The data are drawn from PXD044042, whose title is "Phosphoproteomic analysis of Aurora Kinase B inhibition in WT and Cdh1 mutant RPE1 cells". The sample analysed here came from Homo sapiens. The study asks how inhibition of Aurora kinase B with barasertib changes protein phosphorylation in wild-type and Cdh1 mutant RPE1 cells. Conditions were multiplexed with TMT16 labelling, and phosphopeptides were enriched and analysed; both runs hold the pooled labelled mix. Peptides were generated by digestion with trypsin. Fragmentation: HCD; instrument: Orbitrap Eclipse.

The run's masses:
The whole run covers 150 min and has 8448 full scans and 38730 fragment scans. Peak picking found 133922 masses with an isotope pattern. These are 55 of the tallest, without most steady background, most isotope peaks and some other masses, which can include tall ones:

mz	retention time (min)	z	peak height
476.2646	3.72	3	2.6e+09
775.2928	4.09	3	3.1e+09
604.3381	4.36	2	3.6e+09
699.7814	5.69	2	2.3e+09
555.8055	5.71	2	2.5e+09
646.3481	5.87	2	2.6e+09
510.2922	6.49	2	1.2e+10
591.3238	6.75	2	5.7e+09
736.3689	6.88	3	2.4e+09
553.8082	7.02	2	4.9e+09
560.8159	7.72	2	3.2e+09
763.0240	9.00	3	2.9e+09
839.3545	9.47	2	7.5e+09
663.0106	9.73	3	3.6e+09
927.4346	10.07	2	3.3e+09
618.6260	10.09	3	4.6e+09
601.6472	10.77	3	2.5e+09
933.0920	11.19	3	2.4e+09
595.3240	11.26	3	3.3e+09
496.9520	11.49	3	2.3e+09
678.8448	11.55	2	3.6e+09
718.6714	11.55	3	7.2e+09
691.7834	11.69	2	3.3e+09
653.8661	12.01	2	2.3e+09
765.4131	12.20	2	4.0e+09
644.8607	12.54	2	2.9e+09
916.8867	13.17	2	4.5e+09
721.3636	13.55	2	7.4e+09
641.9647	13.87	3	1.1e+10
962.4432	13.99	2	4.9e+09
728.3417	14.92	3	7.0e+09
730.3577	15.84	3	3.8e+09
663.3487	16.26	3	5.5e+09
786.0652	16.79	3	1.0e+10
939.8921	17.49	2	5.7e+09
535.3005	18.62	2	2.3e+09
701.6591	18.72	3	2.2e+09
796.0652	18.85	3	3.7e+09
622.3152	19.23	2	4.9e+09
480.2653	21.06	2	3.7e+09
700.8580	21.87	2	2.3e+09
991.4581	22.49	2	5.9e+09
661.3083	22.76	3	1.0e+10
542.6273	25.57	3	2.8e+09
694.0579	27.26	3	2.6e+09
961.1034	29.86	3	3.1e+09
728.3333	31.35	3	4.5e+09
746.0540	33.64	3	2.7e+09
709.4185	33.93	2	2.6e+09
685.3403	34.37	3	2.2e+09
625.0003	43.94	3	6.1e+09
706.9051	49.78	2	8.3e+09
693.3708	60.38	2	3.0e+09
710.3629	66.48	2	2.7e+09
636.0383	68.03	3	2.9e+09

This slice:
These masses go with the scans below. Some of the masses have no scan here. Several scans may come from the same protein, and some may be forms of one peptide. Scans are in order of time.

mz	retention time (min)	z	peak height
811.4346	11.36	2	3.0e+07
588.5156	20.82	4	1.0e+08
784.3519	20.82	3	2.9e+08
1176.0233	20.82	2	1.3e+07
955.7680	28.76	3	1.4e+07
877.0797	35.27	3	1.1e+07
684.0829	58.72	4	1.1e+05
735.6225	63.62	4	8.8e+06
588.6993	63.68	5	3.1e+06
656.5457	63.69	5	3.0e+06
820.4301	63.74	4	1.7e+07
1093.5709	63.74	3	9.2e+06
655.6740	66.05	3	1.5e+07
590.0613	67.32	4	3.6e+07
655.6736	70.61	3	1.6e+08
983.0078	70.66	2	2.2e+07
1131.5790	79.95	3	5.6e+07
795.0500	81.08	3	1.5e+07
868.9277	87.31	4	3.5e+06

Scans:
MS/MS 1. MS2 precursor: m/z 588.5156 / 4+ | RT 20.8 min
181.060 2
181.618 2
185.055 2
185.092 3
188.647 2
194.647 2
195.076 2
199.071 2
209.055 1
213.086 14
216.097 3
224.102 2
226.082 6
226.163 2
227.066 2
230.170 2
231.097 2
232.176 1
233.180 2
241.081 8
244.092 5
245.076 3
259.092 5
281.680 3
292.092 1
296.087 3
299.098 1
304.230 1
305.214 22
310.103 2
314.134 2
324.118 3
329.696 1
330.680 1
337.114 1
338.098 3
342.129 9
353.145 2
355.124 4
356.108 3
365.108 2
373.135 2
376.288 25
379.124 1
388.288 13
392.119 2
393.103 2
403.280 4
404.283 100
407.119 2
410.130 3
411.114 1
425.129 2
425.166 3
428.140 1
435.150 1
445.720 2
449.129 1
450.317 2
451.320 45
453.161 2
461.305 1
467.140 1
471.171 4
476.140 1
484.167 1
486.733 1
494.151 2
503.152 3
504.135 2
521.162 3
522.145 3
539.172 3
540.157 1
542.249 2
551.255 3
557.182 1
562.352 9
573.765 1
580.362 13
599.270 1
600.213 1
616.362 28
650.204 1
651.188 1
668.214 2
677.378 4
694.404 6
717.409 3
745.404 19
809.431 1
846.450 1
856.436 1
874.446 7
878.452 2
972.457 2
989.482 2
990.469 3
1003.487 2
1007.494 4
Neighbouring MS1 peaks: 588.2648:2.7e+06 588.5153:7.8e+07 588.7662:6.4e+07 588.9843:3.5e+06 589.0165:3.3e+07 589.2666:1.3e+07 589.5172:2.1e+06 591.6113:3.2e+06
Shortlist:
1. [TMTpro]-VPDEEENEES[Phospho]DNEK[TMTpro] 99%
From: DNA topoisomerase 2-alpha (TOP2A, P11388)
Fragment ions: y1 (451.320), y1(2+) (226.163), y2 (580.362), y3 (694.404), y4 (809.431), b1 (404.283), b3 (616.362), b4 (745.404), b5 (874.446), b6 (1003.487), y2-H2O (562.352), y2-H2O(2+) (281.680), y3-NH3 (677.378), y5-H3PO4 (878.452), y6-H3PO4 (1007.494), b5-H2O (856.436), a1 (376.288), a4 (717.409), a5 (846.450), int PD-CO (185.092), int PD (213.086), int EN-CO (216.097), int EN-H2O (226.082), int DE-H2O (227.066), int EE-CO (231.097), int EE-H2O (241.081), int EN (244.092), int DE (245.076), int EE (259.092), int PDE-H2O (324.118), int PDE (342.129), int EEN-H2O (355.124), int EEN (373.135), int PDEE (471.171), int PDEEE (600.213), tag ion (305.214)

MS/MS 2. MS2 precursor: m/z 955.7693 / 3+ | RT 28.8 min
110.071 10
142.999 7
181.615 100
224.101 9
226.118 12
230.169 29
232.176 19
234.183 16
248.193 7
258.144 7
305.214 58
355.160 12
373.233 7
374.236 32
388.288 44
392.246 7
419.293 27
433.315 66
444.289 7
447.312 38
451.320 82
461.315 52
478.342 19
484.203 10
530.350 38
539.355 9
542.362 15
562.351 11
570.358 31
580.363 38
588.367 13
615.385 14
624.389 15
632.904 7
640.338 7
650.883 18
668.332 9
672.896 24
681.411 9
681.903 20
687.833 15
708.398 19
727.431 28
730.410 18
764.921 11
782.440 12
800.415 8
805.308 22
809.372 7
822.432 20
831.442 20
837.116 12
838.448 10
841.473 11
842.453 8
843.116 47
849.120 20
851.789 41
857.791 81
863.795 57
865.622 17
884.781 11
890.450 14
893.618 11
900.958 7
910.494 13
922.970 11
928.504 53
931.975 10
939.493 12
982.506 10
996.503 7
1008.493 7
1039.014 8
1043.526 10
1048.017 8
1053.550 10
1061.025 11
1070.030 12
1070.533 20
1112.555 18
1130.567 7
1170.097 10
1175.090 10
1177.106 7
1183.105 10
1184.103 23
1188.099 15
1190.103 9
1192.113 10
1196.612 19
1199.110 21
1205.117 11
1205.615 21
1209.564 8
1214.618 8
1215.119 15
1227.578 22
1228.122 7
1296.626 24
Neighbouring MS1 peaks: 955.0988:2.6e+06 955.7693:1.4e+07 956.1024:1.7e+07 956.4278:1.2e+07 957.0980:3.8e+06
Shortlist:
1. [TMTpro]-RK[TMTpro]PS[Phospho]TS[Phospho]DDS[Phospho]DSNFEK[TMTpro] 30%
2. [TMTpro]-RK[TMTpro]PS[Phospho]T[Phospho]S[Phospho]DDSDSNFEK[TMTpro] 10%
3. [TMTpro]-RK[TMTpro]PS[Phospho]T[Phospho]SDDS[Phospho]DSNFEK[TMTpro] 10%
4. [TMTpro]-RK[TMTpro]PSTS[Phospho]DDS[Phospho]DS[Phospho]NFEK[TMTpro] 5%
Positional isomers that this scan does not fully resolve.
From: DNA topoisomerase 2-alpha (TOP2A, P11388), if the peptide is right
Fragment ions (best match): y1 (451.320), y2 (580.363), y3 (727.431), y4 (841.473), y5 (928.504), y6 (1043.526), b1 (461.315), b2 (893.618), b2(2+) (447.312), y2-H2O (562.351), y5-H2O (910.494), y7-H3PO4 (1112.555), y8-H3PO4 (1227.578), b4-H3PO4(2+) (530.350), a2 (865.622), tag ion (305.214)

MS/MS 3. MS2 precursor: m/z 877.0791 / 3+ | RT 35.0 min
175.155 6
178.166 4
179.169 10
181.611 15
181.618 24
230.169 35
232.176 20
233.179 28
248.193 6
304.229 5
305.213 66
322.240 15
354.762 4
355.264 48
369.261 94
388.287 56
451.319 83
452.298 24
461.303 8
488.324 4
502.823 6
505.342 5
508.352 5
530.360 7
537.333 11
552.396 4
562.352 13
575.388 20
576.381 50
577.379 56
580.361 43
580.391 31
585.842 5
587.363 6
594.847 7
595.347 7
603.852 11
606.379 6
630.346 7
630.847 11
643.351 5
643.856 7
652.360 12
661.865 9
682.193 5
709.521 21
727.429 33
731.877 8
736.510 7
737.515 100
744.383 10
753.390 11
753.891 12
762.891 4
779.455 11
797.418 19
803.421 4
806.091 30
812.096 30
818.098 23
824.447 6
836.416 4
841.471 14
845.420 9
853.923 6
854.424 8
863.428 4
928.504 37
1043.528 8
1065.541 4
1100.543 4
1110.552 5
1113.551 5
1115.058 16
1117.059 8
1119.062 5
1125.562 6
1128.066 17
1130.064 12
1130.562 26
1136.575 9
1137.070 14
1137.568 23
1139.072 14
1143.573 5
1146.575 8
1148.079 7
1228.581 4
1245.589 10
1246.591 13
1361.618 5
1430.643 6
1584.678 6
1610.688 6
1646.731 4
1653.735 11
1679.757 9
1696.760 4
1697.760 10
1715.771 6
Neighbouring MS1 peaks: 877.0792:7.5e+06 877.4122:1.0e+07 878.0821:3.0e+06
Shortlist:
1. [TMTpro]-K[TMTpro]PS[Phospho]TS[Phospho]DDSDSNFEK[TMTpro] 70%
2. [TMTpro]-K[TMTpro]PST[Phospho]S[Phospho]DDSDSNFEK[TMTpro] 20%
Positional isomers that this scan does not fully resolve.
From: DNA topoisomerase 2-alpha (TOP2A, P11388)
Fragment ions (best match): y1 (451.319), y2 (580.361), y3 (727.429), y4 (841.471), y5 (928.504), y6 (1043.528), y7 (1130.562), y8 (1245.589), b1 (737.515), b1(2+) (369.261), y2-H2O (562.352), y4-NH3 (824.447), b3-H3PO4(2+) (452.298), b4-H3PO4(2+) (502.823), a1 (709.521), tag ion (305.213), y8 13C (1246.591)

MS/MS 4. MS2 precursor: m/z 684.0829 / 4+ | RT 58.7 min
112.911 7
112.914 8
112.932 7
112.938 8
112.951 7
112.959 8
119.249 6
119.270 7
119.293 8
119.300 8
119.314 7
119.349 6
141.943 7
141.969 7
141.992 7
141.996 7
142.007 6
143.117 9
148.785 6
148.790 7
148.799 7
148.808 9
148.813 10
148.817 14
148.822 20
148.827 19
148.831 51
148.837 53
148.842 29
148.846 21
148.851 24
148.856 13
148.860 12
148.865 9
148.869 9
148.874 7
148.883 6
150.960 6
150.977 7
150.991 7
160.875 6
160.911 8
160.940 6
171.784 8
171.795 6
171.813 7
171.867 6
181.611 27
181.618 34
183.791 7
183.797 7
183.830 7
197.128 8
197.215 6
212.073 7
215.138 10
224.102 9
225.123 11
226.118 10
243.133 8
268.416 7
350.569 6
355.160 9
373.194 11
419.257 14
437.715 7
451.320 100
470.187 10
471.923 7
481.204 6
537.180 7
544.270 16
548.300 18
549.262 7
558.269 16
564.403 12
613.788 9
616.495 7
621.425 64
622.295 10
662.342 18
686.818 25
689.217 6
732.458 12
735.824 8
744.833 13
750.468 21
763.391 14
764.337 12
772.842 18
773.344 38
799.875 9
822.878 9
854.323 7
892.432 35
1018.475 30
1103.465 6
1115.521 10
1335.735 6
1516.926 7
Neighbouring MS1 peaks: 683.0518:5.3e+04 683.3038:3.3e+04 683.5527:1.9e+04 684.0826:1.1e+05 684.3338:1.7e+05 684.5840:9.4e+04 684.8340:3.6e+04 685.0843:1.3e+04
Shortlist:
1. [TMTpro]-NENTEGS[Phospho]PQEDGVELEGLK[TMTpro] 98%
From: DNA topoisomerase 2-alpha (TOP2A, P11388)
Fragment ions: y1 (451.320), y2 (564.403), y3 (621.425), y4 (750.468), b1 (419.257), b2 (548.300), b3 (662.342), b4 (763.391), b5 (892.432), y4-H2O (732.458), b7-H3PO4 (1018.475), b8-H3PO4 (1115.521), int PQE (355.160), int PQED (470.187)

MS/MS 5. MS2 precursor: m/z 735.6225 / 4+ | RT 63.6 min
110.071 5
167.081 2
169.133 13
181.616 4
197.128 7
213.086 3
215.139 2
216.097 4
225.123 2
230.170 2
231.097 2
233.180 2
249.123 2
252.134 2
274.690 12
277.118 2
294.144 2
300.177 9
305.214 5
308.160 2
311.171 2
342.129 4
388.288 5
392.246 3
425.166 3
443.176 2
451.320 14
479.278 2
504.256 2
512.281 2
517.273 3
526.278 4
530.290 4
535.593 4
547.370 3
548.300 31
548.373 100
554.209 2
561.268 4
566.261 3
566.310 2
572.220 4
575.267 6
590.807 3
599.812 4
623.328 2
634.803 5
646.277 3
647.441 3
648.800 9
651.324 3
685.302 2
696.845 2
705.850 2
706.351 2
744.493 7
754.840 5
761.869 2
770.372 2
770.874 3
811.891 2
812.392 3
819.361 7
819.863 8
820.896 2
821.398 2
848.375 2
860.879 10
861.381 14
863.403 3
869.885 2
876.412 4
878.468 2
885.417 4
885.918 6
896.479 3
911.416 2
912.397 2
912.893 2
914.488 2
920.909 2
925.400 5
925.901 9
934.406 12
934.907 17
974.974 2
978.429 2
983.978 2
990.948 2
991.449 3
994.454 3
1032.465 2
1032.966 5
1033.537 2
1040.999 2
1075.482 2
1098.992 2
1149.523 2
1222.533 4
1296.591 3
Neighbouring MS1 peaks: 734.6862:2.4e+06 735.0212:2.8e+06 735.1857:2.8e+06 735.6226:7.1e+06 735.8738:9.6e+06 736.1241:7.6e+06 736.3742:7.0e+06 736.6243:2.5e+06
Shortlist:
1. [TMTpro]-SSS[Phospho]PPATHFPDETEITNPVPK[TMTpro] 95%
From: DNA topoisomerase 2-alpha (TOP2A, P11388)
Fragment ions: y1 (451.320), y2 (548.373), y2(2+) (274.690), y3 (647.441), y4 (744.493), b1 (392.246), b2 (479.278), b3 (646.277), b6 (911.416), b8 (1149.523), b8(2+) (575.267), b9 (1296.591), b9(2+) (648.800), b11(2+) (754.840), b12(2+) (819.361), b13(2+) (869.885), b14(2+) (934.406), b15(2+) (990.948), b3-H3PO4 (548.300), b7-H3PO4 (914.488), b7-H2O (994.454), b8-H3PO4(2+) (526.278), b8-H2O(2+) (566.261), b9-H3PO4(2+) (599.812), b11-H3PO4(2+) (705.850), b12-H3PO4(2+) (770.372), b13-H3PO4(2+) (820.896), b13-H2O(2+) (860.879), b14-H3PO4(2+) (885.417), b14-H2O(2+) (925.400), b16-H2O(2+) (1032.465), int PV-CO (169.133), int PV (197.128), int PD (213.086), int IT (215.139), int TN (216.097), int ET (231.097), int NPV (311.171), int PDE (342.129), int PDET (443.176), int PPATH (504.256), int PDETE (572.220), int PPATHF (651.324), int PDETEI (685.302), imm(H) (110.071), tag ion (305.214), b11-H3PO4(2+) 13C (706.351), b12-H3PO4(2+) 13C (770.874), b12(2+) 13C (819.863), b13-H3PO4(2+) 13C (821.398), b13-H2O(2+) 13C (861.381), b14-H3PO4(2+) 13C (885.918), b14-H2O(2+) 13C (925.901), b14(2+) 13C (934.907), b15(2+) 13C (991.449)

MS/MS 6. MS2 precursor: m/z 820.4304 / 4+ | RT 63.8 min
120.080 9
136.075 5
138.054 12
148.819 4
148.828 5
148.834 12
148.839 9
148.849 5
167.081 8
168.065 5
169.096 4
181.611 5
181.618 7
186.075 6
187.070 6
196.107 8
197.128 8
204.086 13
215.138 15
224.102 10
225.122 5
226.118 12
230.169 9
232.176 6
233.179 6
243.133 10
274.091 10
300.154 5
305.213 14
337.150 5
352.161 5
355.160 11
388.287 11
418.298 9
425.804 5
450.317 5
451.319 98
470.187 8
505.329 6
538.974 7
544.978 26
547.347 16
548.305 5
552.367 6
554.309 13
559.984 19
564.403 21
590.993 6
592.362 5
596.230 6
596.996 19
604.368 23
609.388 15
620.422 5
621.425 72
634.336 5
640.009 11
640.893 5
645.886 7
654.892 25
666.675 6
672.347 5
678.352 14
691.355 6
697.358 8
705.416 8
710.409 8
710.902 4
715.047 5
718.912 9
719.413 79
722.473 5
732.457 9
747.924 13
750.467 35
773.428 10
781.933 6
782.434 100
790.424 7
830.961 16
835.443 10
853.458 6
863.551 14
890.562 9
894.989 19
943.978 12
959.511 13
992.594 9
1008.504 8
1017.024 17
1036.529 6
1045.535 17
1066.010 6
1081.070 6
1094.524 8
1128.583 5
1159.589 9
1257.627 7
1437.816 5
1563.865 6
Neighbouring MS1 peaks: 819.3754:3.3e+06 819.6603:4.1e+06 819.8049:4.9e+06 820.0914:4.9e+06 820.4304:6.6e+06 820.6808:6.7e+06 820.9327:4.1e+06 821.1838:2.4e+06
Compared with scan 4, this peptide measures about 545.39 Da heavier. The peaks in common include that scan's y1, y2, y3 and y4. Shifted by that mass: scan 4's b5 to 1437.816 (b7 here).
Shortlist:
1. [TMTpro]-IK[TMTpro]NENTEGS[Phospho]PQEDGVELEGLK[TMTpro] 99%
From: DNA topoisomerase 2-alpha (TOP2A, P11388)
Fragment ions: y1 (451.319), y2 (564.403), y3 (621.425), y4 (750.467), y5 (863.551), y6 (992.594), b1 (418.298), b2(2+) (425.804), b4(2+) (547.347), b5(2+) (604.368), b6(2+) (654.892), b7 (1437.816), b7(2+) (719.413), b8(2+) (747.924), b11(2+) (943.978), b12(2+) (1008.504), b13(2+) (1066.010), b14(2+) (1094.524), y4-H2O (732.457), b6-H2O(2+) (645.886), b7-H2O(2+) (710.409), b7-NH3(2+) (710.902), b9-H3PO4 (1563.865), b9-H3PO4(2+) (782.434), b10-H3PO4(2+) (830.961), b11-H3PO4(2+) (894.989), b12-H3PO4(2+) (959.511), b13-H3PO4(2+) (1017.024), b14-H3PO4(2+) (1045.535), b16-H3PO4(2+) (1159.589), int EG (187.070), int EL-CO (215.138), int EL-H2O (225.122), int PQ (226.118), int EL (243.133), int LEG (300.154), int PQE-H2O (337.150), int PQE (355.160), int PQED (470.187), tag ion (305.213)

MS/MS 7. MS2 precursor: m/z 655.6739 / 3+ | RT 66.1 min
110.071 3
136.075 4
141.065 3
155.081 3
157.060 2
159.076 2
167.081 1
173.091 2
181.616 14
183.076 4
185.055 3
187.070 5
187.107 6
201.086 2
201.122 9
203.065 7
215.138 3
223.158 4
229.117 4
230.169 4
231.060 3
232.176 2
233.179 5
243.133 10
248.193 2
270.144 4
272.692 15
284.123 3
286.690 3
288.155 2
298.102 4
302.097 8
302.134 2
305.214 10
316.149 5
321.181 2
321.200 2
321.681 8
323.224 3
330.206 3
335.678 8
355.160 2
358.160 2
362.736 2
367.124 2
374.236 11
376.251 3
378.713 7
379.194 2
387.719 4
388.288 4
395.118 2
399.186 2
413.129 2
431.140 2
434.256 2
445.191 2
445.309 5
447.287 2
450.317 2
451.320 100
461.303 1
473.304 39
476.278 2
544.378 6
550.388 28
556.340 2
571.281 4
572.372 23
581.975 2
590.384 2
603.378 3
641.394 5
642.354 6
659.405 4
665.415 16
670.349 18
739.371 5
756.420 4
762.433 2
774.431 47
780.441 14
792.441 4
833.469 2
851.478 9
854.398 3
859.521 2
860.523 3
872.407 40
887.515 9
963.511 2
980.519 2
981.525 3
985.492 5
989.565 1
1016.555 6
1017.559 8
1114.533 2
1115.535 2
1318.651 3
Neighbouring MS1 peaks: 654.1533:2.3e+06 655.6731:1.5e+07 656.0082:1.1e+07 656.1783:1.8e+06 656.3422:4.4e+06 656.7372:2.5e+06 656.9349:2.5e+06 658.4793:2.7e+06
Shortlist:
1. [TMTpro]-S[Phospho]VVSDLEADDVK[TMTpro] 99%
From: DNA topoisomerase 2-alpha (TOP2A, P11388)
Fragment ions: y1 (451.320), y2 (550.388), y3 (665.415), y4 (780.441), y5 (851.478), y6 (980.519), b2 (571.281), b3 (670.349), b5 (872.407), b6 (985.492), b7 (1114.533), y4-H2O (762.433), y5-H2O (833.469), b2-H3PO4 (473.304), b3-H3PO4 (572.372), b4-H3PO4 (659.405), b4-H2O (739.371), b5-H3PO4 (774.431), b5-H2O (854.398), b6-H3PO4 (887.515), b7-H3PO4 (1016.555), a3 (642.354), int AD-CO (159.076), int EA-CO (173.091), int EA-H2O (183.076), int SD-H2O (185.055), int AD (187.070), int VS (187.107), int EA (201.086), int DL-CO (201.122), int SD (203.065), int LE-CO (215.138), int DL (229.117), int DD (231.060), int LE (243.133), int VSD-H2O (284.123), int ADD (302.097), int VSD (302.134), int SDL (316.149), int DLE (358.160), int EADD (431.140), int SDLE (445.191), tag ion (305.214), b7 13C (1115.535)

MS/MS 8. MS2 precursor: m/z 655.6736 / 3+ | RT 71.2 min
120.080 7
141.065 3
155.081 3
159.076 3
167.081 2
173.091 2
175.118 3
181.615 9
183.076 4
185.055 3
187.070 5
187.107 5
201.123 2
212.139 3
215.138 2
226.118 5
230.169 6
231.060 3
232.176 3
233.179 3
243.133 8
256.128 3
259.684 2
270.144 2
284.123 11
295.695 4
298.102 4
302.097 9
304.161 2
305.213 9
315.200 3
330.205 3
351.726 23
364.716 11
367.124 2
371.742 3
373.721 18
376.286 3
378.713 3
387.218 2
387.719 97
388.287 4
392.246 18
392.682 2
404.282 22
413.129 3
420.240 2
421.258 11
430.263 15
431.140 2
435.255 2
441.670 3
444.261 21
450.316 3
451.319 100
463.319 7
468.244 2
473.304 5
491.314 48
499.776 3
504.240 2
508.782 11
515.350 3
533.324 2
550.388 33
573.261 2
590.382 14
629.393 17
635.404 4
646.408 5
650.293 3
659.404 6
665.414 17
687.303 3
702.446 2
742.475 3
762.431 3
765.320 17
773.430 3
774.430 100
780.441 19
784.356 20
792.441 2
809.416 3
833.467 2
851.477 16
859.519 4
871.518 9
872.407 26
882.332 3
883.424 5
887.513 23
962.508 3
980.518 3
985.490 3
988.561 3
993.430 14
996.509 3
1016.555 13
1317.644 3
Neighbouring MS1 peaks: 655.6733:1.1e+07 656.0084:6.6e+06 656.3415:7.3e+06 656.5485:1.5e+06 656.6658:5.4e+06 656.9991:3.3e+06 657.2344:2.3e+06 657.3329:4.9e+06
Same precursor as scan 7, but 5 min later. A modification may sit on another residue here, which would move the fragments between the two sites. Shared peaks include scan 7's b5, b6, y1, y2, y3, y4, y5 and y6.
Shortlist:
1. [TMTpro]-SVVS[Phospho]DLEADDVK[TMTpro] 99%
From: DNA topoisomerase 2-alpha (TOP2A, P11388)
Fragment ions: y1 (451.319), y2 (550.388), y3 (665.414), y4 (780.441), y5 (851.477), y6 (980.518), b1 (392.246), b2 (491.314), b3 (590.382), b5 (872.407), b6 (985.490), y4-H2O (762.431), y5-H2O (833.467), y6-H2O (962.508), b2-H2O (473.304), b4-H3PO4 (659.404), b5-H3PO4 (774.430), b6-H3PO4 (887.513), b7-H3PO4 (1016.555), b10-H3PO4 (1317.644), a2 (463.319), int AD-CO (159.076), int AD (187.070), int LE-CO (215.138), int DD (231.060), int LE (243.133), int ADD (302.097), int EADD (431.140), tag ion (305.213)

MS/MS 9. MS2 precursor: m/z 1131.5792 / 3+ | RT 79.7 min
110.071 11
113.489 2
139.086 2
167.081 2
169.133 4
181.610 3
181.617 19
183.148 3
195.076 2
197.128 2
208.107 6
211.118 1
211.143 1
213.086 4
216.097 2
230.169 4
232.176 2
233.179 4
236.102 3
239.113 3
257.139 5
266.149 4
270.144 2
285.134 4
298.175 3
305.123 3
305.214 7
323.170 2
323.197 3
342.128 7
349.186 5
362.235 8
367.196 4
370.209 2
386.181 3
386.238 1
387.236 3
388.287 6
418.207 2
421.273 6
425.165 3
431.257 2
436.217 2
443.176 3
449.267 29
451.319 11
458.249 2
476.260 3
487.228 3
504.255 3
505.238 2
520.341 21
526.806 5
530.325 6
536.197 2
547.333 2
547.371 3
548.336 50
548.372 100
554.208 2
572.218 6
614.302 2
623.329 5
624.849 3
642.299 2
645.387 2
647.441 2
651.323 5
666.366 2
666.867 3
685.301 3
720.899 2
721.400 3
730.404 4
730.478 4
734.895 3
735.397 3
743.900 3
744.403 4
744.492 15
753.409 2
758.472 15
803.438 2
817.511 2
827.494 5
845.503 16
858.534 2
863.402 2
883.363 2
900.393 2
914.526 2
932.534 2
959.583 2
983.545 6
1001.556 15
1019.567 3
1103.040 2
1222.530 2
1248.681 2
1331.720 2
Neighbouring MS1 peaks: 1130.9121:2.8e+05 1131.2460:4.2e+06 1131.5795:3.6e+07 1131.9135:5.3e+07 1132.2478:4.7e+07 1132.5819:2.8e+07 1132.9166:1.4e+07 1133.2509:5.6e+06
Against scan 5, the neutral mass is about 453.25 Da heavier. The peaks in common include that scan's y1, y2, y3 and y4. Moved by the same mass: scan 5's b1 to 845.503 (b6 here), b2 to 932.534 (b7 here).
Shortlist:
1. [TMTpro]-GSVPLSSSPPATHFPDET[Phospho]EITNPVPK[TMTpro] 65%
2. [TMTpro]-GSVPLSSSPPAT[Phospho]HFPDETEITNPVPK[TMTpro] 15%
3. [TMTpro]-GSVPLSSS[Phospho]PPATHFPDETEITNPVPK[TMTpro] 10%
Positional isomers that this scan does not fully resolve.
From: DNA topoisomerase 2-alpha (TOP2A, P11388)
Fragment ions (best match): y1 (451.319), y2 (548.372), y3 (647.441), y4 (744.492), y5 (858.534), y6 (959.583), b1 (362.235), b2 (449.267), b3 (548.336), b4 (645.387), b5 (758.472), b6 (845.503), b7 (932.534), b8 (1019.567), b2-H2O (431.257), b3-H2O (530.325), b6-H2O (827.494), b7-H2O (914.526), b8-H2O (1001.556), a2 (421.273), a3 (520.341), a5 (730.478), a6 (817.511), int VP-CO (169.133), int PL-CO (183.148), int VP (197.128), int TH-CO (211.118), int PL (211.143), int PD (213.086), int TN (216.097), int TH (239.113), int HF-CO (257.139), int PPA (266.149), int PAT (270.144), int HF (285.134), int PLS (298.175), int PDE (342.128), int PPAT (367.196), int THF (386.181), int PPATH (504.255), int PPATHF (651.323), imm(H) (110.071), tag ion (305.214)

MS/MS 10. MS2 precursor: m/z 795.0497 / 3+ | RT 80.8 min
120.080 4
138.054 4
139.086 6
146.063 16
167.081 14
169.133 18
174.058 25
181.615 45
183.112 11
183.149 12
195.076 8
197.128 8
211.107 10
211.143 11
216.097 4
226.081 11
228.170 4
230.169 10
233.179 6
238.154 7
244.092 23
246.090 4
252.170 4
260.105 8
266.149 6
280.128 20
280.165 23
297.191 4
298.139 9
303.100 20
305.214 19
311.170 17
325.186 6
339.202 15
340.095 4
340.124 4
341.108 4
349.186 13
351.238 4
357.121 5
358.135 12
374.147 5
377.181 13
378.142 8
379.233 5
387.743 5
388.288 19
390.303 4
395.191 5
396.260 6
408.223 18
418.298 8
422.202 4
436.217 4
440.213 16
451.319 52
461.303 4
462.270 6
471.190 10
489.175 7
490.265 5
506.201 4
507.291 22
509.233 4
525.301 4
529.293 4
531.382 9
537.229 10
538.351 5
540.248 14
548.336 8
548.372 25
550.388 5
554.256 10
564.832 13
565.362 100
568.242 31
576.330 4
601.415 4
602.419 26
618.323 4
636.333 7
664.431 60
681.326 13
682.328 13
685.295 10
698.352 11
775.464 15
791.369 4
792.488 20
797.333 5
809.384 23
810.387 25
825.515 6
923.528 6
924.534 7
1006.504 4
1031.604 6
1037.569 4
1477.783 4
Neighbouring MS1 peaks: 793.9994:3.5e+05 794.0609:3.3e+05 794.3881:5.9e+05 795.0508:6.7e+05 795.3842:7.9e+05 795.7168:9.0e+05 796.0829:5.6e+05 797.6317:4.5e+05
Shortlist:
1. [Acetyl]-MEVS[Phospho]PLQPVNENMQVNK[TMTpro] 99%
From: DNA topoisomerase 2-alpha (TOP2A, P11388)
Fragment ions: y1 (451.319), y2 (565.362), y3 (664.431), y4 (792.488), y5 (923.528), y5(2+) (462.270), y6 (1037.569), b1 (174.058), b2 (303.100), y2-NH3 (548.336), y4-NH3 (775.464), b4-H3PO4 (471.190), b5-H3PO4 (568.242), b6-H3PO4 (681.326), b7-H3PO4 (809.384), a1 (146.063), int PVN (311.170), int QPV (325.186), int PLQ (339.202), int NEN-H2O (340.124), int NEN (358.135), int NMQ (374.147), int S[Phospho]PL (378.142), int PVNE (440.213), int NENM (489.175), int S[Phospho]PLQ (506.201), int PVNEN (554.256), int PVNENM (685.295), tag ion (305.214)

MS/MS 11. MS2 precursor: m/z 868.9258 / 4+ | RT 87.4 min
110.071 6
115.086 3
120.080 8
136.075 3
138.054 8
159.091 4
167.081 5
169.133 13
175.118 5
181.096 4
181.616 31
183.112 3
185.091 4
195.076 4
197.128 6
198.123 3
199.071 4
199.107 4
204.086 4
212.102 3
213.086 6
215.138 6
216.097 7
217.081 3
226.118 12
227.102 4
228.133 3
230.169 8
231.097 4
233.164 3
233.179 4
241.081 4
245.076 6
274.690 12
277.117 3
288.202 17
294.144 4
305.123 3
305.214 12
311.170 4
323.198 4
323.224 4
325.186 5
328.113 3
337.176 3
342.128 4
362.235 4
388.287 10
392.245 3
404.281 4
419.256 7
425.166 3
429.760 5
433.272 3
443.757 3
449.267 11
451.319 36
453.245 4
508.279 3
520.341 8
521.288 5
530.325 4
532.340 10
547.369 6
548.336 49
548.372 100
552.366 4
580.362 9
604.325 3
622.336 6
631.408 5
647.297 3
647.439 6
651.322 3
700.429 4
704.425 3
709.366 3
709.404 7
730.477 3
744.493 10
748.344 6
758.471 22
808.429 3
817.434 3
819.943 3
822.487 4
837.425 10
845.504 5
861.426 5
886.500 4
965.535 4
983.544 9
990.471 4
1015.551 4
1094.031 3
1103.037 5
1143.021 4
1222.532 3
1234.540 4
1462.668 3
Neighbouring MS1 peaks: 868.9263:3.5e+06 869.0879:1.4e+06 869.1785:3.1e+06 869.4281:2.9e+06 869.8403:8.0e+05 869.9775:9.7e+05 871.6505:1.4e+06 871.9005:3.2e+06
Shortlist:
1. [TMTpro]-GSVPLSS[Phospho]S[Phospho]PPATHFPDETEITNPVPK[TMTpro] 30%
2. [TMTpro]-GSVPLSSS[Phospho]PPATHFPDETEIT[Phospho]NPVPK[TMTpro] 15%
3. [TMTpro]-GSVPLSSS[Phospho]PPAT[Phospho]HFPDETEITNPVPK[TMTpro] 15%
4. [TMTpro]-GSVPLSSS[Phospho]PPATHFPDET[Phospho]EITNPVPK[TMTpro] 10%
Positional isomers that this scan does not fully resolve.
From: DNA topoisomerase 2-alpha (TOP2A, P11388), if the peptide is right
Fragment ions (best match): y1 (451.319), y2 (548.372), y2(2+) (274.690), y3 (647.439), y4 (744.493), b1 (362.235), b2 (449.267), b3 (548.336), b5 (758.471), b6 (845.504), b3-H2O (530.325), a3 (520.341), a5 (730.477), int NPV (311.170), int PDE (342.128), int PPATHF (651.322), imm(H) (110.071), imm(F) (120.080), tag ion (305.214)

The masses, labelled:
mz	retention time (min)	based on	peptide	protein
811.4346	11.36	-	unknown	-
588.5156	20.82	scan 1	[TMTpro]-VPDEEENEES[Phospho]DNEK[TMTpro]	TOP2A
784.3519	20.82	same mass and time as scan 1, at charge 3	[TMTpro]-VPDEEENEES[Phospho]DNEK[TMTpro]	TOP2A
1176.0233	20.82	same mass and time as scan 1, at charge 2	[TMTpro]-VPDEEENEES[Phospho]DNEK[TMTpro]	TOP2A
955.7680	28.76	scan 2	[TMTpro]-RK[TMTpro]PS[Phospho]TS[Phospho]DDS[Phospho]DSNFEK[TMTpro] (only a guess)	TOP2A, if the peptide is right
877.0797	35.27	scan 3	[TMTpro]-K[TMTpro]PS[Phospho]TS[Phospho]DDSDSNFEK[TMTpro] (site uncertain)	TOP2A
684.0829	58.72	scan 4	[TMTpro]-NENTEGS[Phospho]PQEDGVELEGLK[TMTpro]	TOP2A
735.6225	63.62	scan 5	[TMTpro]-SSS[Phospho]PPATHFPDETEITNPVPK[TMTpro]	TOP2A
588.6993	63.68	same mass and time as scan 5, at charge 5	[TMTpro]-SSS[Phospho]PPATHFPDETEITNPVPK[TMTpro]	TOP2A
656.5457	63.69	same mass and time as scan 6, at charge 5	[TMTpro]-IK[TMTpro]NENTEGS[Phospho]PQEDGVELEGLK[TMTpro]	TOP2A
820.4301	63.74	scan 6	[TMTpro]-IK[TMTpro]NENTEGS[Phospho]PQEDGVELEGLK[TMTpro]	TOP2A
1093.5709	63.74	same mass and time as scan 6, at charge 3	[TMTpro]-IK[TMTpro]NENTEGS[Phospho]PQEDGVELEGLK[TMTpro]	TOP2A
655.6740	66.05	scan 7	[TMTpro]-S[Phospho]VVSDLEADDVK[TMTpro]	TOP2A
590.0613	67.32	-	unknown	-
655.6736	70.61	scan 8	[TMTpro]-SVVS[Phospho]DLEADDVK[TMTpro]	TOP2A
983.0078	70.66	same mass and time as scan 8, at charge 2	[TMTpro]-SVVS[Phospho]DLEADDVK[TMTpro]	TOP2A
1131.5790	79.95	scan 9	[TMTpro]-GSVPLSSSPPATHFPDET[Phospho]EITNPVPK[TMTpro] (site uncertain)	TOP2A
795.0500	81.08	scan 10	[Acetyl]-MEVS[Phospho]PLQPVNENMQVNK[TMTpro]	TOP2A
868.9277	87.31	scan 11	[TMTpro]-GSVPLSS[Phospho]S[Phospho]PPATHFPDETEITNPVPK[TMTpro] (only a guess)	TOP2A, if the peptide is right

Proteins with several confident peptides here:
- Scans 1, 3, 4, 5, 6, 7, 8, 9 and 10: 8 peptides of DNA topoisomerase 2-alpha (TOP2A, P11388). These scans cover residues 1-17, 1097-1110, 1239-1259, 1374-1411 and 1467-1480 of its 1531 residues. Scans 2 and 11 may belong here too.